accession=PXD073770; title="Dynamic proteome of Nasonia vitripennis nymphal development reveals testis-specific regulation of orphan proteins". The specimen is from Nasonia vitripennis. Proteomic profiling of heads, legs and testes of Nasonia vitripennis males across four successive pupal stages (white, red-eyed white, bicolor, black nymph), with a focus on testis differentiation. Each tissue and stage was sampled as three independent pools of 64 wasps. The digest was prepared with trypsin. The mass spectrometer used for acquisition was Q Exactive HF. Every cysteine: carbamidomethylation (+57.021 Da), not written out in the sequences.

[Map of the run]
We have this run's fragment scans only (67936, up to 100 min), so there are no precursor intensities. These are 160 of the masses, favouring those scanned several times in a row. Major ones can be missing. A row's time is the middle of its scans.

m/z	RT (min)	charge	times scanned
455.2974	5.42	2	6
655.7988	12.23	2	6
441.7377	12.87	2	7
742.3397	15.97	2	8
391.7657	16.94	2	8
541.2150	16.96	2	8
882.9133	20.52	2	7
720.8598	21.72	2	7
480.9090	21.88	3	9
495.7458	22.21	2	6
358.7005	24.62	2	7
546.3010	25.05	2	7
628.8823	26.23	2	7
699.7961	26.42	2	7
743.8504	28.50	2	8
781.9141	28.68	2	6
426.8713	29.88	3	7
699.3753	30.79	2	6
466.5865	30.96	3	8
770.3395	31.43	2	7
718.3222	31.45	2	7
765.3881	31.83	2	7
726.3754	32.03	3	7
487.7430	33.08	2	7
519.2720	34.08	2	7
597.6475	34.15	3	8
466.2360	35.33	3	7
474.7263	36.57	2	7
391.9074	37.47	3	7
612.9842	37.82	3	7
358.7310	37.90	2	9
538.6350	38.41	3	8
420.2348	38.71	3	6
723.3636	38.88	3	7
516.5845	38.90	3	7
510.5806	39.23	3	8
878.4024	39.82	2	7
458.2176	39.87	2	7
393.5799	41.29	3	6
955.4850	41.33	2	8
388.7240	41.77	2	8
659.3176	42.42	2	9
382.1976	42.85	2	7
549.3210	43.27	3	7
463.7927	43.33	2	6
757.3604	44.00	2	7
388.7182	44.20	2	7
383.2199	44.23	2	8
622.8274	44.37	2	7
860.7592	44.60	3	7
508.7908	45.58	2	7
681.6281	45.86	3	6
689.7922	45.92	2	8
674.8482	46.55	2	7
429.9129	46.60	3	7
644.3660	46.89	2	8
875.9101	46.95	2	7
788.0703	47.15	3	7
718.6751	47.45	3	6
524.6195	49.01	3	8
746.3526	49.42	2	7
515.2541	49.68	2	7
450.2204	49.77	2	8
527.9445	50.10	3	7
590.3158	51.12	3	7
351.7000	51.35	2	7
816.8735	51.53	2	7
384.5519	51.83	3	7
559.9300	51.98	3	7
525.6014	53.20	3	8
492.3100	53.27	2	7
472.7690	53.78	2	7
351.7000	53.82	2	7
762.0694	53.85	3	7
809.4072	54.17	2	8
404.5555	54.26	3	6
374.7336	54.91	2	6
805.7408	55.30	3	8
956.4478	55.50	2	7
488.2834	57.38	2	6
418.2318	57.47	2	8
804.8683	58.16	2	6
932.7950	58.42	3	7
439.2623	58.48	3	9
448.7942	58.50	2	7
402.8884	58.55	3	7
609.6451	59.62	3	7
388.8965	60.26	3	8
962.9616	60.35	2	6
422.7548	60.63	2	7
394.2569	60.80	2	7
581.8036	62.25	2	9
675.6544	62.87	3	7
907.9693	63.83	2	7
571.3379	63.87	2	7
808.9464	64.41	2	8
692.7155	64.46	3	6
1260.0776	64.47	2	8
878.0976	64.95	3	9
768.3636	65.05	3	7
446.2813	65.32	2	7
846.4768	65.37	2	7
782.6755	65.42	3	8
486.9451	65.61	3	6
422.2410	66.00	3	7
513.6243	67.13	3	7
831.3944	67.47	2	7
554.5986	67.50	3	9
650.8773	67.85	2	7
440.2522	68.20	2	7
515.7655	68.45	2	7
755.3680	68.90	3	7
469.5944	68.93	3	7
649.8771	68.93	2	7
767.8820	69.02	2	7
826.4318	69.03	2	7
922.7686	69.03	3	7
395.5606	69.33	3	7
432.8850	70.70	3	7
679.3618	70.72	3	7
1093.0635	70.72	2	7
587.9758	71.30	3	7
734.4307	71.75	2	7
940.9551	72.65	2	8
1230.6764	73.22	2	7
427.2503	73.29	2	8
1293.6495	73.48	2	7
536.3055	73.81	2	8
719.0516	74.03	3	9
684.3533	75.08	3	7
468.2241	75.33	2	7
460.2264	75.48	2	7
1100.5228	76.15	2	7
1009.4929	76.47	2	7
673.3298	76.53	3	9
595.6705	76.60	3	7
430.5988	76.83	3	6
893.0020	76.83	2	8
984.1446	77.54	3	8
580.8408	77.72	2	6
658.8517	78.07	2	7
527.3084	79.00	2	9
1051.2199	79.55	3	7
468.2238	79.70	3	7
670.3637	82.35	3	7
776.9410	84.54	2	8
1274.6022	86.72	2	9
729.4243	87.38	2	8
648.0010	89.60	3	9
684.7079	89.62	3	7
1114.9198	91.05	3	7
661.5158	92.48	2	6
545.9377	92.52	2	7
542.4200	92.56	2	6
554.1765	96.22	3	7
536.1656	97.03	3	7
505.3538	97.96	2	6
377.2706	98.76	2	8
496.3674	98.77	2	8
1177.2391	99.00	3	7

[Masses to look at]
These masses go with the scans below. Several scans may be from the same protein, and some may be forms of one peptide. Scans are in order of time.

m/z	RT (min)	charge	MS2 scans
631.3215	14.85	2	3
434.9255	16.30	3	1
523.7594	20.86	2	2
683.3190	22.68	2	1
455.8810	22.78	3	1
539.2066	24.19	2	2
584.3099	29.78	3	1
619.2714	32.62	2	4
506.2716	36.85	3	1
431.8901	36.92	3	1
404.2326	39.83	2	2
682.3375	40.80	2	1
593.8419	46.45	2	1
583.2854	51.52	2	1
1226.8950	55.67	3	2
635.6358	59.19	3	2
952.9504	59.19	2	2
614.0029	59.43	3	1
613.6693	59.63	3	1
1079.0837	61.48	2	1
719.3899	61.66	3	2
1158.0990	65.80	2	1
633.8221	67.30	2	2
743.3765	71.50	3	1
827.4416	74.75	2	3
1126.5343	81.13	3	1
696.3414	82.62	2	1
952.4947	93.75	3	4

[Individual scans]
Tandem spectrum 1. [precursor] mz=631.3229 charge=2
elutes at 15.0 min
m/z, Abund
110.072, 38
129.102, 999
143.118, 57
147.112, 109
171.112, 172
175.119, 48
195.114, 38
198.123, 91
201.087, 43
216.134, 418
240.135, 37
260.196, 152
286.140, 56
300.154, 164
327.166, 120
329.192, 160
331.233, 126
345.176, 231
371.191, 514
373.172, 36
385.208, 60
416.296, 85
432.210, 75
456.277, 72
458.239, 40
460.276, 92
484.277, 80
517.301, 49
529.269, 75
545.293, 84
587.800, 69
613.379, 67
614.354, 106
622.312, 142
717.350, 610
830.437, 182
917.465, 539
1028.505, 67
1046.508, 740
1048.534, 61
Fragment matches:
175.119 → y1
329.192 → y3
458.239 → y4
529.269 → y5
717.350 → y7
830.437 → y8
917.465 → y9
1046.508 → y10
587.800 → y11++
216.134 → b2
345.176 → b3
432.210 → b4
545.293 → b5
1028.505 → y10-H2O
198.123 → b2-H2O
327.166 → b3-H2O
622.312 → p-H2O++
201.087 → internal-AE
Plausible peptides:
1. SKESISTAEGPR (prob. 99%)

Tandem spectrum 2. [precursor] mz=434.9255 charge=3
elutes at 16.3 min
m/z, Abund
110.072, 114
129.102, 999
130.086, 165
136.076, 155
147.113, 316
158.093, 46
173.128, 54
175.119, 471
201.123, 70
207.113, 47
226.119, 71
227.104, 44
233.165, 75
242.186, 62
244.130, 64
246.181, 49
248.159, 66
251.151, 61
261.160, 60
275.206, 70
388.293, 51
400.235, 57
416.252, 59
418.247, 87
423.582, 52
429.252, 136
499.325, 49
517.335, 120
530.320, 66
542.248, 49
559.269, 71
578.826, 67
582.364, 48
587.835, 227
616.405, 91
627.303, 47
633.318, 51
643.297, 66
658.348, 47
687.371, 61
Fragment matches:
147.113 → y1
275.206 → y2
388.293 → y3
201.123 → b2
578.826 → b11++
129.102 → y1-H2O
130.086 → y1-NH3
627.303 → b6-NH3
173.128 → a2
429.252 → p-NH3+++
Plausible peptides:
1. LSKDAEIASLKK (prob. 75%)

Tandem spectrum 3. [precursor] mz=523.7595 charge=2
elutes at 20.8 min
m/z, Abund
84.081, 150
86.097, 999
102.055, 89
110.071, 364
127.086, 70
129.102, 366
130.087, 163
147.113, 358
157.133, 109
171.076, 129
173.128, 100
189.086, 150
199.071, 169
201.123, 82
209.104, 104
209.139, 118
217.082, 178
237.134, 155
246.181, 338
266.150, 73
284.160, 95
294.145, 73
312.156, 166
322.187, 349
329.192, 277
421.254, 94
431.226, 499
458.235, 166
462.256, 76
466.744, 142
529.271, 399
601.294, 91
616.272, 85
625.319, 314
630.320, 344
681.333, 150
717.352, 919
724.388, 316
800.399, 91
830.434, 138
Relative to scan 1, the neutral mass is about 215.13 Da lighter. Recurring here: that scan's y3, y4, y5, y7 and y8. Moved by the same mass: that scan's b4 to 217.082 (b2 here).
Fragment matches:
329.192 → y3
458.235 → y4
529.271 → y5
630.320 → y6
717.352 → y7
830.434 → y8
217.082 → b2
199.071 → b2-H2O
312.156 → b3-H2O
102.055 → a1
189.086 → a2
173.128 → internal-SI-CO
201.123 → internal-SI
86.097 → Imm-L/I
Plausible peptides:
1. ESISTAEGPR (prob. 99%)
Likely co-fragmented peptide: LAHVYSEVK (2+), giving y1 147.113, y2 246.181, b3 322.187, b4 421.254, y4 462.256, y5 625.319, y6 724.388

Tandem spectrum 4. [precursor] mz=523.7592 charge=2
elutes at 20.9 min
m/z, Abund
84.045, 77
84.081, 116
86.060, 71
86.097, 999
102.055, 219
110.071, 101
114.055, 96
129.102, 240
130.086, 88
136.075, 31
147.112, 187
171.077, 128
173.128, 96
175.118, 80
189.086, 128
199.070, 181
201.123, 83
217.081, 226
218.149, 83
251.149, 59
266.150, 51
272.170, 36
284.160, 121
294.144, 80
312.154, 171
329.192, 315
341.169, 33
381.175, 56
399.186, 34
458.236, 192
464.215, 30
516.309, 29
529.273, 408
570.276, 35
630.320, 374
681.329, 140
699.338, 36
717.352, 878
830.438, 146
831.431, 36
Same precursor as scan 3 and at about the same time. Recurring here: scan 3's b2, y3, y4, y5, y6, y7 and y8.
Fragment matches:
175.118 → y1
272.170 → y2
329.192 → y3
458.236 → y4
529.273 → y5
630.320 → y6
717.352 → y7
830.438 → y8
217.081 → b2
699.338 → y7-H2O
199.070 → b2-H2O
312.154 → b3-H2O
399.186 → b4-H2O
102.055 → a1
189.086 → a2
173.128 → internal-SI-CO
201.123 → internal-SI
84.045 → Imm-E-H2O
86.097 → Imm-L/I
Plausible peptides:
1. ESISTAEGPR (prob. 99%)

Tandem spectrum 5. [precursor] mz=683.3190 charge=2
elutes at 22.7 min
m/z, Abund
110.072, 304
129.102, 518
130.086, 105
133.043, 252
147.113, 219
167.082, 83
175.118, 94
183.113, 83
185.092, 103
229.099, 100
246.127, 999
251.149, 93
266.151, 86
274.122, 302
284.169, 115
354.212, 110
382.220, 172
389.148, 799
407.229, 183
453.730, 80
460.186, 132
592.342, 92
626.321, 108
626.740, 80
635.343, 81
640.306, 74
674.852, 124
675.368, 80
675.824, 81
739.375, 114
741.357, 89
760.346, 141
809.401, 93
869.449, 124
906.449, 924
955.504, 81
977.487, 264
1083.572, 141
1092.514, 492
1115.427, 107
Fragment matches:
147.113 → y1
592.342 → y5
809.401 → y7
906.449 → y8
453.730 → y8++
977.487 → y9
1092.514 → y10
274.122 → b2
389.148 → b3
460.186 → b4
129.102 → y1-H2O
130.086 → y1-NH3
133.043 → a1
246.127 → a2
Plausible peptides:
1. CLDAPGCGPYKK (prob. 99%)
Likely co-fragmented peptide: PSVTLKDVDQHK (2+), giving b2 185.092, y2 284.169, y5 626.321, y6 741.357, y7 869.449, b9 955.504, b10 1083.572

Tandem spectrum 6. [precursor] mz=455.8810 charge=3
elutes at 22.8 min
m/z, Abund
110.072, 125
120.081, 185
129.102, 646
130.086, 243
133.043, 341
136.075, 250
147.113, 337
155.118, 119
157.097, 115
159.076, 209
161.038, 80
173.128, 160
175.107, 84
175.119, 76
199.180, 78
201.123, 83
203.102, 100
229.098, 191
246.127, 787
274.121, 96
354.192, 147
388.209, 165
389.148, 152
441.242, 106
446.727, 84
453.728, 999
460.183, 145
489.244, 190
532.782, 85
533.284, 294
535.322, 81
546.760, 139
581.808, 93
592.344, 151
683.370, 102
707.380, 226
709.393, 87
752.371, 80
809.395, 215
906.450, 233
The same neutral mass as scan 5, in a different charge state and at about the same time. Shared peaks include that scan's b2, b3, b4, y1, y5, y7, y8 and y8++.
Fragment matches:
147.113 → y1
535.322 → y4
592.344 → y5
752.371 → y6
809.395 → y7
906.450 → y8
453.728 → y8++
489.244 → y9++
546.760 → y10++
274.121 → b2
389.148 → b3
460.183 → b4
129.102 → y1-H2O
130.086 → y1-NH3
133.043 → a1
246.127 → a2
136.075 → Imm-Y
Plausible peptides:
1. CLDAPGCGPYKK (prob. 99%)

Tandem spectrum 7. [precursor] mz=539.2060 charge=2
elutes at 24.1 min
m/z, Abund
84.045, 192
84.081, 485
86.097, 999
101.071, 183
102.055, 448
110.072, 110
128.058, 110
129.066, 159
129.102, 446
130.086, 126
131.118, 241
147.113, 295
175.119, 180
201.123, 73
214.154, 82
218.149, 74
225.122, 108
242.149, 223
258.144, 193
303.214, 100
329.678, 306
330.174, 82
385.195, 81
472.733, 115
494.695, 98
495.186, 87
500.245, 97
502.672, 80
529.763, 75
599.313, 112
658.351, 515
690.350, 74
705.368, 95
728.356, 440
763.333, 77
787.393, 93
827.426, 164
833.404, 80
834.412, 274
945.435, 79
Fragment matches: no assignments
Plausible peptides: no peptide assigned

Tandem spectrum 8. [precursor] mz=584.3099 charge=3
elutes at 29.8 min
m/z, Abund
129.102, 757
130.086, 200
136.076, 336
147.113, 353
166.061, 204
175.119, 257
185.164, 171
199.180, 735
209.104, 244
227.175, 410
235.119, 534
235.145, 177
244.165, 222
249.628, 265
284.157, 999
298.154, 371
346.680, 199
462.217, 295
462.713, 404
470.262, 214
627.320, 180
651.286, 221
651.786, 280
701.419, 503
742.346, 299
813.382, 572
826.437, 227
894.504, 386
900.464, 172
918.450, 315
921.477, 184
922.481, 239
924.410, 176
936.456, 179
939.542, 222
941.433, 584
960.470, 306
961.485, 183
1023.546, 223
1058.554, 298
Fragment matches:
147.113 → y1
701.419 → y6
1058.554 → y9
249.628 → b4++
298.154 → b5++
346.680 → b6++
918.450 → b8
129.102 → y1-H2O
130.086 → y1-NH3
Plausible peptides:
1. M(ox)PRPPPPEMPESLKK with an M+1 precursor (prob. 80%)

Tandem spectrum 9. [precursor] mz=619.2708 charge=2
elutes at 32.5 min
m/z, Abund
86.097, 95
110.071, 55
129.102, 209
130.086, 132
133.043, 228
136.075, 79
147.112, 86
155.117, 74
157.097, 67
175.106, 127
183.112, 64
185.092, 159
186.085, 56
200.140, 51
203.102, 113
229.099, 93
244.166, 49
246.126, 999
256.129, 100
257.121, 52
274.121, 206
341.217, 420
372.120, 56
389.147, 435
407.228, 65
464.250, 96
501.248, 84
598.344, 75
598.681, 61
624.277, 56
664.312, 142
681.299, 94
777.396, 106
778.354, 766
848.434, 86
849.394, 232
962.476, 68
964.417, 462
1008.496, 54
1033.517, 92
Against scan 6, the neutral mass is about 128.09 Da lighter. Shared peaks include scan 6's b2, b3 and y1. Shifted by that mass: that scan's y4 to 407.228 (y3 here), y5 to 464.250 (y4 here), y6 to 624.277 (y5 here), y7 to 681.299 (y6 here), y8 to 778.354 (y7 here).
Fragment matches:
147.112 → y1
407.228 → y3
464.250 → y4
624.277 → y5
681.299 → y6
778.354 → y7
849.394 → y8
964.417 → y9
274.121 → b2
389.147 → b3
129.102 → y1-H2O
130.086 → y1-NH3
133.043 → a1
246.126 → a2
86.097 → Imm-L/I
136.075 → Imm-Y
Plausible peptides:
1. CLDAPGCGPYK (prob. 99%)
Likely co-fragmented peptide: TTANAIYCPPK (2+), giving b2 203.102, y2 244.166, y3 341.217, y4 501.248, y5 664.312, y6 777.396, y7 848.434, y8 962.476, y9 1033.517

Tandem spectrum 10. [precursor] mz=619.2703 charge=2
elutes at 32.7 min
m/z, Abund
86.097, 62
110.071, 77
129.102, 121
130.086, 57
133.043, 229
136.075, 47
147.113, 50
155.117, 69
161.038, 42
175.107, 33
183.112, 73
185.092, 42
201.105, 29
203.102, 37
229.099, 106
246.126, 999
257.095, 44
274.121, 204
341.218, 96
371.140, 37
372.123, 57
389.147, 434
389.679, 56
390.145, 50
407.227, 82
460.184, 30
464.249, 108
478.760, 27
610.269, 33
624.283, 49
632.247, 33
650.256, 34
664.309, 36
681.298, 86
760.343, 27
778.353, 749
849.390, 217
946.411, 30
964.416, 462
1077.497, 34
Same precursor as scan 9 and at about the same time. Recurring here: scan 9's y1, y3, y4, y5, y6, y7, y8 and y9.
Fragment matches:
147.113 → y1
407.227 → y3
464.249 → y4
624.283 → y5
681.298 → y6
778.353 → y7
389.679 → y7++
849.390 → y8
964.416 → y9
1077.497 → y10
274.121 → b2
389.147 → b3
460.184 → b4
129.102 → y1-H2O
130.086 → y1-NH3
946.411 → y9-H2O
371.140 → b3-H2O
133.043 → a1
246.126 → a2
632.247 → internal-PGCGPY
86.097 → Imm-L/I
136.075 → Imm-Y
Plausible peptides:
1. CLDAPGCGPYK (prob. 99%)

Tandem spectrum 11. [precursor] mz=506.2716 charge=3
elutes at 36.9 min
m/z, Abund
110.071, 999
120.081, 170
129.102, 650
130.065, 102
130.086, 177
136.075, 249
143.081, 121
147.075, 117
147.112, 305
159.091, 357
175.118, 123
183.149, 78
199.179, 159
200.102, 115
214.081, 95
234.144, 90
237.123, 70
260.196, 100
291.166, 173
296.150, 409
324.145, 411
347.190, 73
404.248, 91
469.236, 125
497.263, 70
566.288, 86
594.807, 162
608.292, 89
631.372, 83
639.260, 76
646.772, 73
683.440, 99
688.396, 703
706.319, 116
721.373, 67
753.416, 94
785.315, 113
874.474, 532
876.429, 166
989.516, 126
Fragment matches: no assignments
Plausible peptides: unknown
A peptide near this m/z would explain some peaks: HWGGGLLGSK (2+), giving y1 147.112, y2 234.144, y3 291.166, b2 324.145, y4 404.248, b6 608.292, y8 688.396, y9 874.474

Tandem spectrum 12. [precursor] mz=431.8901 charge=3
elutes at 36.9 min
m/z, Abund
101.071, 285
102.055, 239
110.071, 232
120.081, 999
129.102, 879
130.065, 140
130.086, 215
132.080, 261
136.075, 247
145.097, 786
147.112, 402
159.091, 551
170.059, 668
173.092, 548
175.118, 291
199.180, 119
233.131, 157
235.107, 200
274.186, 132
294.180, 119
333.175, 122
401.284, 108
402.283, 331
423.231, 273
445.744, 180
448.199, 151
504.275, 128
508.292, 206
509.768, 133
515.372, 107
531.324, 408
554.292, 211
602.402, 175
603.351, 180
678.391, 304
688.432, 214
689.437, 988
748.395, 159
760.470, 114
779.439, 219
Fragment matches:
147.112 → y1
402.283 → y3
531.324 → y4
678.391 → y5
779.439 → y6
554.292 → y9++
129.102 → y1-H2O
130.086 → y1-NH3
445.744 → y7-NH3++
509.768 → y8-H2O++
101.071 → Imm-Q
102.055 → Imm-E
120.081 → Imm-F
159.091 → Imm-W
Plausible peptides:
1. WAEQTFEVRK (prob. 99%)

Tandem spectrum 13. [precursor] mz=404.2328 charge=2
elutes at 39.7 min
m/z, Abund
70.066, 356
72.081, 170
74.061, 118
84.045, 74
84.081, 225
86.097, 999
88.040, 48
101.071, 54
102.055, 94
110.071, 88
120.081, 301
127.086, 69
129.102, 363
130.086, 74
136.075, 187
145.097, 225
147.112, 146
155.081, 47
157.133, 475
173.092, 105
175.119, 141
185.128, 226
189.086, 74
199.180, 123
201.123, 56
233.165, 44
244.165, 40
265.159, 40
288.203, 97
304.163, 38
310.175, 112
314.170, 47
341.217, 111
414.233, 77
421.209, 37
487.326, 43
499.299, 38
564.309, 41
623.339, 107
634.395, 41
Fragment matches:
147.112 → y1
310.175 → y2
623.339 → y5
185.128 → b2
129.102 → y1-H2O
130.086 → y1-NH3
421.209 → y3-H2O
157.133 → a2
314.170 → internal-ALE
84.045 → Imm-E-H2O
84.081 → Imm-K-NH3
86.097 → Imm-L/I
102.055 → Imm-E
136.075 → Imm-Y
Plausible peptides:
1. ALALEYK (prob. 95%)

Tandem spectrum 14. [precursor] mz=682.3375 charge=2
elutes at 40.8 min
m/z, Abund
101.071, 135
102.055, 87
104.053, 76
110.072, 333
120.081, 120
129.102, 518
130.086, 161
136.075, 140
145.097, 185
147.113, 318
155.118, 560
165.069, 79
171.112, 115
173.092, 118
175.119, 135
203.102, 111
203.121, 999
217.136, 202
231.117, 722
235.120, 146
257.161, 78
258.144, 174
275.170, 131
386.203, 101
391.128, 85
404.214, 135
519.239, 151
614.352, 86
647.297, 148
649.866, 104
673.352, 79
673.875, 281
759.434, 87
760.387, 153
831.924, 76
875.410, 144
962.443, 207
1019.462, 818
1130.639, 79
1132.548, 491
Fragment matches: no assignments
Plausible peptides: none found

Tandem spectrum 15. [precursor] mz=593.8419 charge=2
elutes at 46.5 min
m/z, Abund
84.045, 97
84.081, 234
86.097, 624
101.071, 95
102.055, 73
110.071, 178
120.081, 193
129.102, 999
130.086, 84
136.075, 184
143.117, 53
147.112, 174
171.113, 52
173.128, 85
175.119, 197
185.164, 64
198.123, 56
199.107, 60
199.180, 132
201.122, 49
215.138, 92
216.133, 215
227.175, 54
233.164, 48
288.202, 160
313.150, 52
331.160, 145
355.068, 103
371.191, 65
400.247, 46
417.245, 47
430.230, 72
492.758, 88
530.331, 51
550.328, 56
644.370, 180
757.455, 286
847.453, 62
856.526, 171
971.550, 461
Fragment matches:
175.119 → y1
288.202 → y2
417.245 → y3
530.331 → y4
644.370 → y5
757.455 → y6
856.526 → y7
971.550 → y8
550.328 → y9++
216.133 → b2
331.160 → b3
430.230 → b4
198.123 → b2-H2O
199.107 → b2-NH3
313.150 → b3-H2O
84.045 → Imm-E-H2O
84.081 → Imm-K-NH3
86.097 → Imm-L/I
102.055 → Imm-E
Plausible peptides:
1. SKDVLNLEIR (prob. 99%)

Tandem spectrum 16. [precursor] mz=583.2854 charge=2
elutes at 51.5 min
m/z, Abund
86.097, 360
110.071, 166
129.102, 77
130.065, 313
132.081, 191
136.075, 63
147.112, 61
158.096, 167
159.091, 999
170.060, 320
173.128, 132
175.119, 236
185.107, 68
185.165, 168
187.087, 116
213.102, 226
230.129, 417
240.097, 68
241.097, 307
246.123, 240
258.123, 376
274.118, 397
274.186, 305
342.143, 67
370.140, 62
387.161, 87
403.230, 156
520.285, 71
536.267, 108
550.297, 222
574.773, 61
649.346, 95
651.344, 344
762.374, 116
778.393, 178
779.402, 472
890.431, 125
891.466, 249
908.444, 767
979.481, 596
Against scan 12, this peptide measures about 128.09 Da lighter. Shifted by that mass: that scan's y3 to 274.186 (y2 here), y4 to 403.230 (y3 here), y5 to 550.297 (y4 here), y6 to 651.344 (y5 here).
Fragment matches:
175.119 → y1
274.186 → y2
403.230 → y3
550.297 → y4
651.344 → y5
779.402 → y6
908.444 → y7
979.481 → y8
258.123 → b2
387.161 → b3
762.374 → y6-NH3
890.431 → y7-H2O
230.129 → a2
574.773 → p-NH3++
159.091 → Imm-W
Plausible peptides:
1. WAEQTFEVR (prob. 99%)

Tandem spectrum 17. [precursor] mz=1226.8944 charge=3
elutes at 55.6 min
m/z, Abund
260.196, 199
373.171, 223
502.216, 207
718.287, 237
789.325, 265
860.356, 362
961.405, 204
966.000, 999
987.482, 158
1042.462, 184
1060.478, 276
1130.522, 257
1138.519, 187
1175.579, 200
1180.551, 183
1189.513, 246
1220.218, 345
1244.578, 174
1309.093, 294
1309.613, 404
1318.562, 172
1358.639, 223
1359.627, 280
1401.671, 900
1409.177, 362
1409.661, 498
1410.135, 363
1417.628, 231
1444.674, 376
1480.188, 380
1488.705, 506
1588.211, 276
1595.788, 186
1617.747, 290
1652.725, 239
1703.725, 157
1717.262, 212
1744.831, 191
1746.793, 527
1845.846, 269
Fragment matches:
260.196 → y2
1175.579 → y10
1401.671 → y12
1488.705 → y13
1617.747 → y14
1746.793 → y15
1845.846 → y16
987.482 → y17++
1130.522 → y20++
1244.578 → y22++
1309.093 → y23++
1358.639 → y24++
1409.177 → y25++
1444.674 → y26++
1480.188 → y27++
1717.262 → y31++
373.171 → b3
502.216 → b4
718.287 → b6
789.325 → b7
860.356 → b8
961.405 → b9
1060.478 → b10
1189.513 → b11
1318.562 → b12
1417.628 → b13
1703.725 → b16
1138.519 → b21++
1652.725 → b30++
1042.462 → b10-H2O
1220.218 → p-H2O+++
Plausible peptides:
1. DKEESEAATVEEVNGDKVEESPESEEQAEEIIK with an M+2 precursor (prob. 99%)

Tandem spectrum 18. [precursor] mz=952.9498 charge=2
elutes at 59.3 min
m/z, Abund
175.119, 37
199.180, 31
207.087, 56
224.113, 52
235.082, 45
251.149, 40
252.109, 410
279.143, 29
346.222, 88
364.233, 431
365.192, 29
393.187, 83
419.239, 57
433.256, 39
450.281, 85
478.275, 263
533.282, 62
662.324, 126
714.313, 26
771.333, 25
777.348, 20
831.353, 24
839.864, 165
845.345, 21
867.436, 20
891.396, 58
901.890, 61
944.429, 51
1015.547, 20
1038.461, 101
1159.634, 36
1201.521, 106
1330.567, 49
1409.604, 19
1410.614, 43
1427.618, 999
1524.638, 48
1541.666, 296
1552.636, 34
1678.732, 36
Fragment matches:
175.119 → y1
419.239 → y3
533.282 → y4
662.324 → y5
777.348 → y6
891.396 → y7
1038.461 → y8
1201.521 → y9
1330.567 → y10
1427.618 → y11
714.313 → y11++
1541.666 → y12
771.333 → y12++
1678.732 → y13
839.864 → y13++
364.233 → b3
478.275 → b4
867.436 → b7
1409.604 → y11-H2O
1524.638 → y12-NH3
831.353 → y13-NH3++
346.222 → b3-H2O
199.180 → a2
450.281 → a4
944.429 → p-NH3++
224.113 → internal-HN-CO
251.149 → internal-IH
252.109 → internal-HN
365.192 → internal-IHN
Plausible peptides:
1. LIHNPEYFNDENPFR (prob. 99%)

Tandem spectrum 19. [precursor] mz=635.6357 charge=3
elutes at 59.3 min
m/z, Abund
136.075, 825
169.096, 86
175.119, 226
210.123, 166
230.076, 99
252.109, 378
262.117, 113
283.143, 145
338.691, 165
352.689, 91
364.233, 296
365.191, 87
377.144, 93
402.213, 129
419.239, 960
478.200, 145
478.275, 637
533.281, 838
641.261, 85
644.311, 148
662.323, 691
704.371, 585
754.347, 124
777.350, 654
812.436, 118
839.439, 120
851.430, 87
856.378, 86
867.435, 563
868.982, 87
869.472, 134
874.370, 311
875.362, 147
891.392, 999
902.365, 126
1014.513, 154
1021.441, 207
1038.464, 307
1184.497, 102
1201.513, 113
The same neutral mass as scan 18, at another charge and at about the same time. Shared peaks include scan 18's y1, y3, y4, y5, y6, y7, y8 and y9.
Fragment matches:
175.119 → y1
419.239 → y3
210.123 → y3++
533.281 → y4
662.323 → y5
777.350 → y6
891.392 → y7
1038.464 → y8
1201.513 → y9
364.233 → b3
478.275 → b4
704.371 → b6
352.689 → b6++
867.435 → b7
402.213 → y3-NH3
644.311 → y5-H2O
874.370 → y7-NH3
1021.441 → y8-NH3
1184.497 → y9-NH3
839.439 → a7
230.076 → internal-ND
252.109 → internal-HN
262.117 → internal-FN
365.191 → internal-IHN
377.144 → internal-FND
478.200 → internal-HNPE
136.075 → Imm-Y
Plausible peptides:
1. LIHNPEYFNDENPFR (prob. 99%)

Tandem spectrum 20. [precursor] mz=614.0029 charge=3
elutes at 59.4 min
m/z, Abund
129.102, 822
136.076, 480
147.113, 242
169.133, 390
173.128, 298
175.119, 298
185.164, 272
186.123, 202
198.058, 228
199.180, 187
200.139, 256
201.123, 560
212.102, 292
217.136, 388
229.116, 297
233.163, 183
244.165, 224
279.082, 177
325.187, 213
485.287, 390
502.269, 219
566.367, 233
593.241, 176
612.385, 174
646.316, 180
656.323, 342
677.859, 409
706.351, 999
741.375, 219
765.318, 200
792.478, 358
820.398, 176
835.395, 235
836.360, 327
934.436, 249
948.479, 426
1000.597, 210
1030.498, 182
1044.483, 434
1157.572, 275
Fragment matches:
147.113 → y1
706.351 → y6
820.398 → y7
934.436 → y8
677.859 → y12++
186.123 → b2
485.287 → b4
792.478 → b7
129.102 → y1-H2O
1030.498 → y9-NH3
136.076 → Imm-Y
Plausible peptides:
1. GKWLPPLINNPNYQGK with an M+1 precursor (prob. 90%)

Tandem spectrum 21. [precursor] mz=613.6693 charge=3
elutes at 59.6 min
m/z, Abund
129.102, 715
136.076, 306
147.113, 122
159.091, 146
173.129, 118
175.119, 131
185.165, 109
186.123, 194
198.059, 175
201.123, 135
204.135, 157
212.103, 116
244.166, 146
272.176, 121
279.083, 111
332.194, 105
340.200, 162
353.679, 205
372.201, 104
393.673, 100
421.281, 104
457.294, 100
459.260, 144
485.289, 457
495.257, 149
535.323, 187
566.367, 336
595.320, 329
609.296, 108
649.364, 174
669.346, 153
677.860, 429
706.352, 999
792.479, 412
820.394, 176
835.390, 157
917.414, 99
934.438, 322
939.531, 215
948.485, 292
Fragment matches:
147.113 → y1
204.135 → y2
332.194 → y3
495.257 → y4
609.296 → y5
706.352 → y6
353.679 → y6++
820.394 → y7
934.438 → y8
677.860 → y12++
186.123 → b2
372.201 → b3
485.289 → b4
340.200 → b6++
792.479 → b7
129.102 → y1-H2O
917.414 → y8-NH3
669.346 → y12-NH3++
457.294 → a4
212.103 → internal-NP
421.281 → internal-LPPL
535.323 → internal-PPLIN
649.364 → internal-PPLINN
136.076 → Imm-Y
159.091 → Imm-W
Plausible peptides:
1. GKWLPPLINNPNYQGK (prob. 99%)

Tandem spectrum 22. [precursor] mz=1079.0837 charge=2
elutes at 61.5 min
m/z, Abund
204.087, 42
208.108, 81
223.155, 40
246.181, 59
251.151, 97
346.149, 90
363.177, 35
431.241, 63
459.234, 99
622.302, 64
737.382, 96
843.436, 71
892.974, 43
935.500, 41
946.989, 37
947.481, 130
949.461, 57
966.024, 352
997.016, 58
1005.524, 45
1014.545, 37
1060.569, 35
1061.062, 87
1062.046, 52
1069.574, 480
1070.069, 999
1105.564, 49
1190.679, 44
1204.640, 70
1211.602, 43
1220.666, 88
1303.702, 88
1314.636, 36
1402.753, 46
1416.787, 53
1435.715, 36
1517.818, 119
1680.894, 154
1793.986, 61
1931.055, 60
Fragment matches:
246.181 → y2
737.382 → y6
949.461 → y8
1105.564 → y9
1204.640 → y10
1303.702 → y11
1416.787 → y12
1517.818 → y13
1680.894 → y14
1793.986 → y15
1931.055 → y16
966.024 → y16++
1014.545 → y17++
363.177 → b3
1005.524 → b17++
208.108 → b2-H2O
346.149 → b3-NH3
459.234 → b4-NH3
622.302 → b5-NH3
935.500 → b8-NH3
1190.679 → b10-NH3
1402.753 → b12-NH3
946.989 → b16-H2O++
947.481 → b16-NH3++
997.016 → b17-NH3++
1069.574 → p-H2O++
1070.069 → p-NH3++
223.155 → internal-HL-CO
251.151 → internal-HL
Plausible peptides:
1. QPHLYTLVVRPDNTFEVK with an M+1 precursor (prob. 99%)

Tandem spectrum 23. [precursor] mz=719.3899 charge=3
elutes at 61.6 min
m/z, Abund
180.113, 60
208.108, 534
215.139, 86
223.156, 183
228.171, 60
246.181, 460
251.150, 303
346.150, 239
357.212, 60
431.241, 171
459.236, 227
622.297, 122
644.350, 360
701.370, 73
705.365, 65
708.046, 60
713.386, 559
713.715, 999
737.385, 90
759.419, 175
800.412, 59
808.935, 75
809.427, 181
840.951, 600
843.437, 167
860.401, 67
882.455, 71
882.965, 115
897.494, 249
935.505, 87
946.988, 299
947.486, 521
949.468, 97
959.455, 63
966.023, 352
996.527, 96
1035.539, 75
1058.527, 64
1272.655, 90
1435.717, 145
Fragment matches:
246.181 → y2
737.385 → y6
949.468 → y8
759.419 → y13++
840.951 → y14++
897.494 → y15++
966.023 → y16++
644.350 → y16+++
228.171 → y2-H2O
357.212 → y3-H2O
208.108 → b2-H2O
346.150 → b3-NH3
459.236 → b4-NH3
622.297 → b5-NH3
935.505 → b8-NH3
808.935 → b14-H2O++
809.427 → b14-NH3++
882.965 → b15-NH3++
946.988 → b16-H2O++
947.486 → b16-NH3++
996.527 → b17-H2O++
713.386 → p-H2O+++
713.715 → p-NH3+++
215.139 → internal-TL
223.156 → internal-HL-CO
251.150 → internal-HL
Plausible peptides:
1. QPHLYTLVVRPDNTFEVK (prob. 90%)

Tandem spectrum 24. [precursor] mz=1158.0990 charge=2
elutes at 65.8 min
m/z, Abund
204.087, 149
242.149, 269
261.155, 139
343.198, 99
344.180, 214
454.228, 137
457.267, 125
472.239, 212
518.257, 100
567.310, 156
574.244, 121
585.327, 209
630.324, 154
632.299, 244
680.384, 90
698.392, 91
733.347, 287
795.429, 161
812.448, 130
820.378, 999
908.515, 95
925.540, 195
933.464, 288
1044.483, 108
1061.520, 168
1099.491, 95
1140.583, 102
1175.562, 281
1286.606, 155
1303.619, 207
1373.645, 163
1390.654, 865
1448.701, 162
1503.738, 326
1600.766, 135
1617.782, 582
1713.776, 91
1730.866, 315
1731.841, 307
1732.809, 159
Fragment matches:
261.155 → y2
518.257 → y4
632.299 → y5
733.347 → y6
820.378 → y7
933.464 → y8
1061.520 → y9
1175.562 → y10
1303.619 → y11
1390.654 → y12
1503.738 → y13
1617.782 → y14
1730.866 → y15
242.149 → b2
343.198 → b3
472.239 → b4
585.327 → b5
812.448 → b7
925.540 → b8
1286.606 → y11-NH3
1600.766 → y14-NH3
454.228 → b4-H2O
567.310 → b5-H2O
795.429 → b7-NH3
908.515 → b8-NH3
344.180 → internal-TEL
457.267 → internal-TELL
Plausible peptides:
1. LQTELLNLSQNQISTNQENK (prob. 99%)

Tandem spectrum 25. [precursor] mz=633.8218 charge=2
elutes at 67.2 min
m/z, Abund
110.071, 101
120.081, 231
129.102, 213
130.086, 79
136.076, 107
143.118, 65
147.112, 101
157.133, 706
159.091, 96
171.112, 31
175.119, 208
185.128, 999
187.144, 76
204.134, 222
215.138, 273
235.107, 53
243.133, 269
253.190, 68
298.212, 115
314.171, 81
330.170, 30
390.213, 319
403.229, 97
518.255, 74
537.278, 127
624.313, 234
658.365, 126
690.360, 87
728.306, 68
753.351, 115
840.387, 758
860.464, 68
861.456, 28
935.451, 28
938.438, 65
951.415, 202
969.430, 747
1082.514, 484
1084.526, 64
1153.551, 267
Fragment matches:
147.112 → y1
204.134 → y2
390.213 → y3
537.278 → y4
624.313 → y5
753.351 → y6
840.387 → y7
969.430 → y8
1082.514 → y9
1153.551 → y10
185.128 → b2
298.212 → b3
129.102 → y1-H2O
130.086 → y1-NH3
951.415 → y8-H2O
157.133 → a2
215.138 → internal-IE-CO
235.107 → internal-SF
243.133 → internal-IE
314.171 → internal-AIE
120.081 → Imm-F
159.091 → Imm-W
Plausible peptides:
1. IAIESESFWGK (prob. 99%)

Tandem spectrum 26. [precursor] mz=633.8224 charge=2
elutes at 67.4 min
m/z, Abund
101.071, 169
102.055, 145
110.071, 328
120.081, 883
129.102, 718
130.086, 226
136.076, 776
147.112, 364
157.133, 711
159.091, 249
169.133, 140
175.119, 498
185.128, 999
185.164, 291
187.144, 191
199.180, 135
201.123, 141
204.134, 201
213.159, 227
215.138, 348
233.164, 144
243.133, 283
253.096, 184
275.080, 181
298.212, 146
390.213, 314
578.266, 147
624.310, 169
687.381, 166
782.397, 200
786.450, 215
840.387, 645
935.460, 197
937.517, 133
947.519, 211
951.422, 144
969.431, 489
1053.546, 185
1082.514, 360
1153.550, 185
Same precursor as scan 25 and at about the same time. The peaks in common include scan 25's y1, y2, y3, y5, y7, y8, y9 and y10.
Fragment matches:
147.112 → y1
204.134 → y2
390.213 → y3
624.310 → y5
840.387 → y7
969.431 → y8
1082.514 → y9
1153.550 → y10
185.128 → b2
298.212 → b3
129.102 → y1-H2O
130.086 → y1-NH3
951.422 → y8-H2O
157.133 → a2
215.138 → internal-IE-CO
243.133 → internal-IE
102.055 → Imm-E
120.081 → Imm-F
159.091 → Imm-W
Plausible peptides:
1. IAIESESFWGK (prob. 99%)

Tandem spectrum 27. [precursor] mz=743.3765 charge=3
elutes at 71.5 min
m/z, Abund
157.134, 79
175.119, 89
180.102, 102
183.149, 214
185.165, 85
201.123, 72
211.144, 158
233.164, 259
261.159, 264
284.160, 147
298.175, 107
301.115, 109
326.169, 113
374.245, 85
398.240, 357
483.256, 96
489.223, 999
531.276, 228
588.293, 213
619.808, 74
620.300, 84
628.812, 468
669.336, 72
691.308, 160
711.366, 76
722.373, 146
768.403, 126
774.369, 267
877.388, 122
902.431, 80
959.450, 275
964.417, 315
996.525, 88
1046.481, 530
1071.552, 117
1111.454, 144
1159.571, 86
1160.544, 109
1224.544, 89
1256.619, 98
Fragment matches: no assignments
Plausible peptides: no confident match
A peptide near this m/z would explain some peaks: LFLM(ox)SWCPDTAK (2+), giving b2 261.159, b3 374.245, y5 531.276, y6 691.308, y7 877.388, y8 964.417, y9 1111.454, y10 1224.544

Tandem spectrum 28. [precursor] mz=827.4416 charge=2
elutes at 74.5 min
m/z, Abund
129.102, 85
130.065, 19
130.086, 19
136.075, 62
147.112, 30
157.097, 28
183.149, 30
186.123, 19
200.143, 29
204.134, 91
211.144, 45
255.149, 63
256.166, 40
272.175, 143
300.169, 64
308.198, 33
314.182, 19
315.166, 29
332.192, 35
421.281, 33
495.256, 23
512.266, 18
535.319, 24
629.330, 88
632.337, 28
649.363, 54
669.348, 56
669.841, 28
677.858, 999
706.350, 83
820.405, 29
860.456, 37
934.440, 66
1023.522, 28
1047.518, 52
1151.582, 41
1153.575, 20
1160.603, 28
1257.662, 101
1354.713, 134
Against scan 21, this peptide measures about 185.12 Da lighter. Shared peaks include scan 21's y1, y2, y3, y4, y6, y8 and y12++. Moved by the same mass: that scan's b4 to 300.169 (b2 here).
Fragment matches:
147.112 → y1
204.134 → y2
332.192 → y3
495.256 → y4
706.350 → y6
934.440 → y8
1047.518 → y9
1160.603 → y10
1257.662 → y11
629.330 → y11++
1354.713 → y12
677.858 → y12++
300.169 → b2
129.102 → y1-H2O
130.086 → y1-NH3
186.123 → y2-H2O
314.182 → y3-H2O
315.166 → y3-NH3
669.348 → y12-NH3++
272.175 → a2
183.149 → internal-LP-CO
211.144 → internal-LP
308.198 → internal-LPP
421.281 → internal-LPPL
535.319 → internal-PPLIN
649.363 → internal-PPLINN
136.075 → Imm-Y
Plausible peptides:
1. WLPPLINNPNYQGK (prob. 99%)

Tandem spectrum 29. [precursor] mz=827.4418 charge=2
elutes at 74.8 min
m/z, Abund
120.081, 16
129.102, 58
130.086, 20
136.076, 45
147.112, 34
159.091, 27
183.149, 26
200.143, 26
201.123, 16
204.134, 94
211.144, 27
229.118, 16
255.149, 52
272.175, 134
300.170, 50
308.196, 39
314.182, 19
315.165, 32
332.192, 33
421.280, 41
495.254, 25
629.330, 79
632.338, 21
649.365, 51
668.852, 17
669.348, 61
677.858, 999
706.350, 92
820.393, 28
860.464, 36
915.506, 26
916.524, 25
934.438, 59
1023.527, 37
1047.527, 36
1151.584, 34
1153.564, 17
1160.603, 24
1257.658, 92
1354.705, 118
Same precursor as scan 28 and at about the same time. Recurring here: that scan's y6, y8, y9, y10, y11, y11++, y12 and y12++.
Fragment matches:
147.112 → y1
204.134 → y2
332.192 → y3
495.254 → y4
706.350 → y6
820.393 → y7
934.438 → y8
1047.527 → y9
1160.603 → y10
1257.658 → y11
629.330 → y11++
1354.705 → y12
677.858 → y12++
300.170 → b2
129.102 → y1-H2O
130.086 → y1-NH3
314.182 → y3-H2O
315.165 → y3-NH3
669.348 → y12-NH3++
272.175 → a2
183.149 → internal-LP-CO
211.144 → internal-LP
308.196 → internal-LPP
421.280 → internal-LPPL
649.365 → internal-PPLINN
136.076 → Imm-Y
159.091 → Imm-W
Plausible peptides:
1. WLPPLINNPNYQGK (prob. 99%)

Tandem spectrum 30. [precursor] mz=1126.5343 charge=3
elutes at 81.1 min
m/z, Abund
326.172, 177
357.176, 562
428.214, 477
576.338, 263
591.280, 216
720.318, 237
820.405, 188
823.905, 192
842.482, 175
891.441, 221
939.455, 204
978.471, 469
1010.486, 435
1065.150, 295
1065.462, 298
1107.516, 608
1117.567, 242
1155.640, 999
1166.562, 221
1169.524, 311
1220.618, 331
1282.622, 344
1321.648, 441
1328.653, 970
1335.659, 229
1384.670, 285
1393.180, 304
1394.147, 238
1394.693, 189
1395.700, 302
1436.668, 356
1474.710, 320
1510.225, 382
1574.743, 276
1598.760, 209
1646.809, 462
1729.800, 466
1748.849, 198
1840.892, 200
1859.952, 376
Fragment matches: no assignments
Plausible peptides: unidentified

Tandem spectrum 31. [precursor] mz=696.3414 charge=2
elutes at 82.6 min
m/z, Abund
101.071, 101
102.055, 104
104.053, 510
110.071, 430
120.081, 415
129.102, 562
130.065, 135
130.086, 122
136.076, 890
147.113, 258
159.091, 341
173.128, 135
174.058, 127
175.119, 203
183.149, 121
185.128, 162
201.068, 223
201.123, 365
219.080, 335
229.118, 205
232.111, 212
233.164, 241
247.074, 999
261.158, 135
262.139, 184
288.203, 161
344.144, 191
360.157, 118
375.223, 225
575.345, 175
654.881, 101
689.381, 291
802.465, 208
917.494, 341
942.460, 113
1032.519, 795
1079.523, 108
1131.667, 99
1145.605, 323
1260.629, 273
Fragment matches:
147.113 → y1
262.139 → y2
375.223 → y3
575.345 → y5
689.381 → y6
802.465 → y7
917.494 → y8
1032.519 → y9
1145.605 → y10
1260.629 → y11
247.074 → b2
360.157 → b3
129.102 → y1-H2O
130.086 → y1-NH3
219.080 → a2
173.128 → internal-SL-CO
201.123 → internal-SL
229.118 → internal-DI
344.144 → internal-DID
104.053 → Imm-M
Plausible peptides:
1. MDIDDLNSLLDK (prob. 99%)

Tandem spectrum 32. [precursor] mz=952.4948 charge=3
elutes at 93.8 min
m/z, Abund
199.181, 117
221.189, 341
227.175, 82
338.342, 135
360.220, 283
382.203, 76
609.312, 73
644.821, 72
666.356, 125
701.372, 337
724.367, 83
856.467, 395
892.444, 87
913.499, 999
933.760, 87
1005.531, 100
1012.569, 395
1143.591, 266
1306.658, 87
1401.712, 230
Fragment matches: no assignments
Plausible peptides: unidentified

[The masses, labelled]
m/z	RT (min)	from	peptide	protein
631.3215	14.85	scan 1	SKESISTAEGPR	Calnexin (A0A7M7QIR3)
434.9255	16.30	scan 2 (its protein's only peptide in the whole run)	LSKDAEIASLKK (uncertain)	Uncharacterized protein (A0A7M7HAP9), if the peptide is right (rests on one peptide)
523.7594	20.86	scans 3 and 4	ESISTAEGPR	Calnexin (A0A7M7QIR3)
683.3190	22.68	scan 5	CLDAPGCGPYKK	Calnexin (A0A7M7QIR3)
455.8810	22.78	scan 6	CLDAPGCGPYKK	Calnexin (A0A7M7QIR3)
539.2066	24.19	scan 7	unlabelled	-
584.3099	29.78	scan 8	M(ox)PRPPPPEMPESLKK with an M+1 precursor (uncertain)	Phosphate carrier protein, mitochondrial (A0A7M7GD93), if the peptide is right
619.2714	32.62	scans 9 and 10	CLDAPGCGPYK	Calnexin (A0A7M7QIR3)
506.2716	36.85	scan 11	unlabelled	-
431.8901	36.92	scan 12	WAEQTFEVRK	Calnexin (A0A7M7QIR3)
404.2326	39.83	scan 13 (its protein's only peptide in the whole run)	ALALEYK	UBC core domain-containing protein (A0A7M7H9K2) (rests on one peptide)
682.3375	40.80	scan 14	unlabelled	-
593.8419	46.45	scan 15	SKDVLNLEIR	Calcyclin-binding protein (A0A7M7HEU3)
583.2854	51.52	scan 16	WAEQTFEVR	Calnexin (A0A7M7QIR3)
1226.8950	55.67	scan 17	DKEESEAATVEEVNGDKVEESPESEEQAEEIIK with an M+2 precursor	Calnexin (A0A7M7QIR3)
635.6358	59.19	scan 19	LIHNPEYFNDENPFR	Calnexin (A0A7M7QIR3)
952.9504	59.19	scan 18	LIHNPEYFNDENPFR	Calnexin (A0A7M7QIR3)
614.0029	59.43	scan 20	GKWLPPLINNPNYQGK with an M+1 precursor	Calnexin (A0A7M7QIR3)
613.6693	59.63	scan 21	GKWLPPLINNPNYQGK	Calnexin (A0A7M7QIR3)
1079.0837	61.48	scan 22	QPHLYTLVVRPDNTFEVK with an M+1 precursor	Calnexin (A0A7M7QIR3)
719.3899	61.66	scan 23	QPHLYTLVVRPDNTFEVK	Calnexin (A0A7M7QIR3)
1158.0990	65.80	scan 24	LQTELLNLSQNQISTNQENK	Calcyclin-binding protein (A0A7M7HEU3)
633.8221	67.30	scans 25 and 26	IAIESESFWGK	Calnexin (A0A7M7QIR3)
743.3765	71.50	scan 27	unlabelled	-
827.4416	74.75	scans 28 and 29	WLPPLINNPNYQGK	Calnexin (A0A7M7QIR3)
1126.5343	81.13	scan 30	unlabelled	-
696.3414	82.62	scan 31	MDIDDLNSLLDK	Calcyclin-binding protein (A0A7M7HEU3)
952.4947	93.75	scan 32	unlabelled	-

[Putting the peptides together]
- Scans 1, 3, 4, 5, 6, 9, 10, 12, 16, 17, 18, 19, 20, 21, 22, 23, 25, 26, 28 and 29: 12 peptides of Calnexin (100124226, A0A7M7QIR3). These scans cover residues 226-243, 352-363, 373-388, 393-407, 442-451, 454-464 and 520-564 of its 571 residues.
- Scans 15, 24 and 31: 3 peptides of Calcyclin-binding protein (103317197, A0A7M7HEU3). These scans cover residues 10-21, 27-36 and 38-57 of its 229 residues.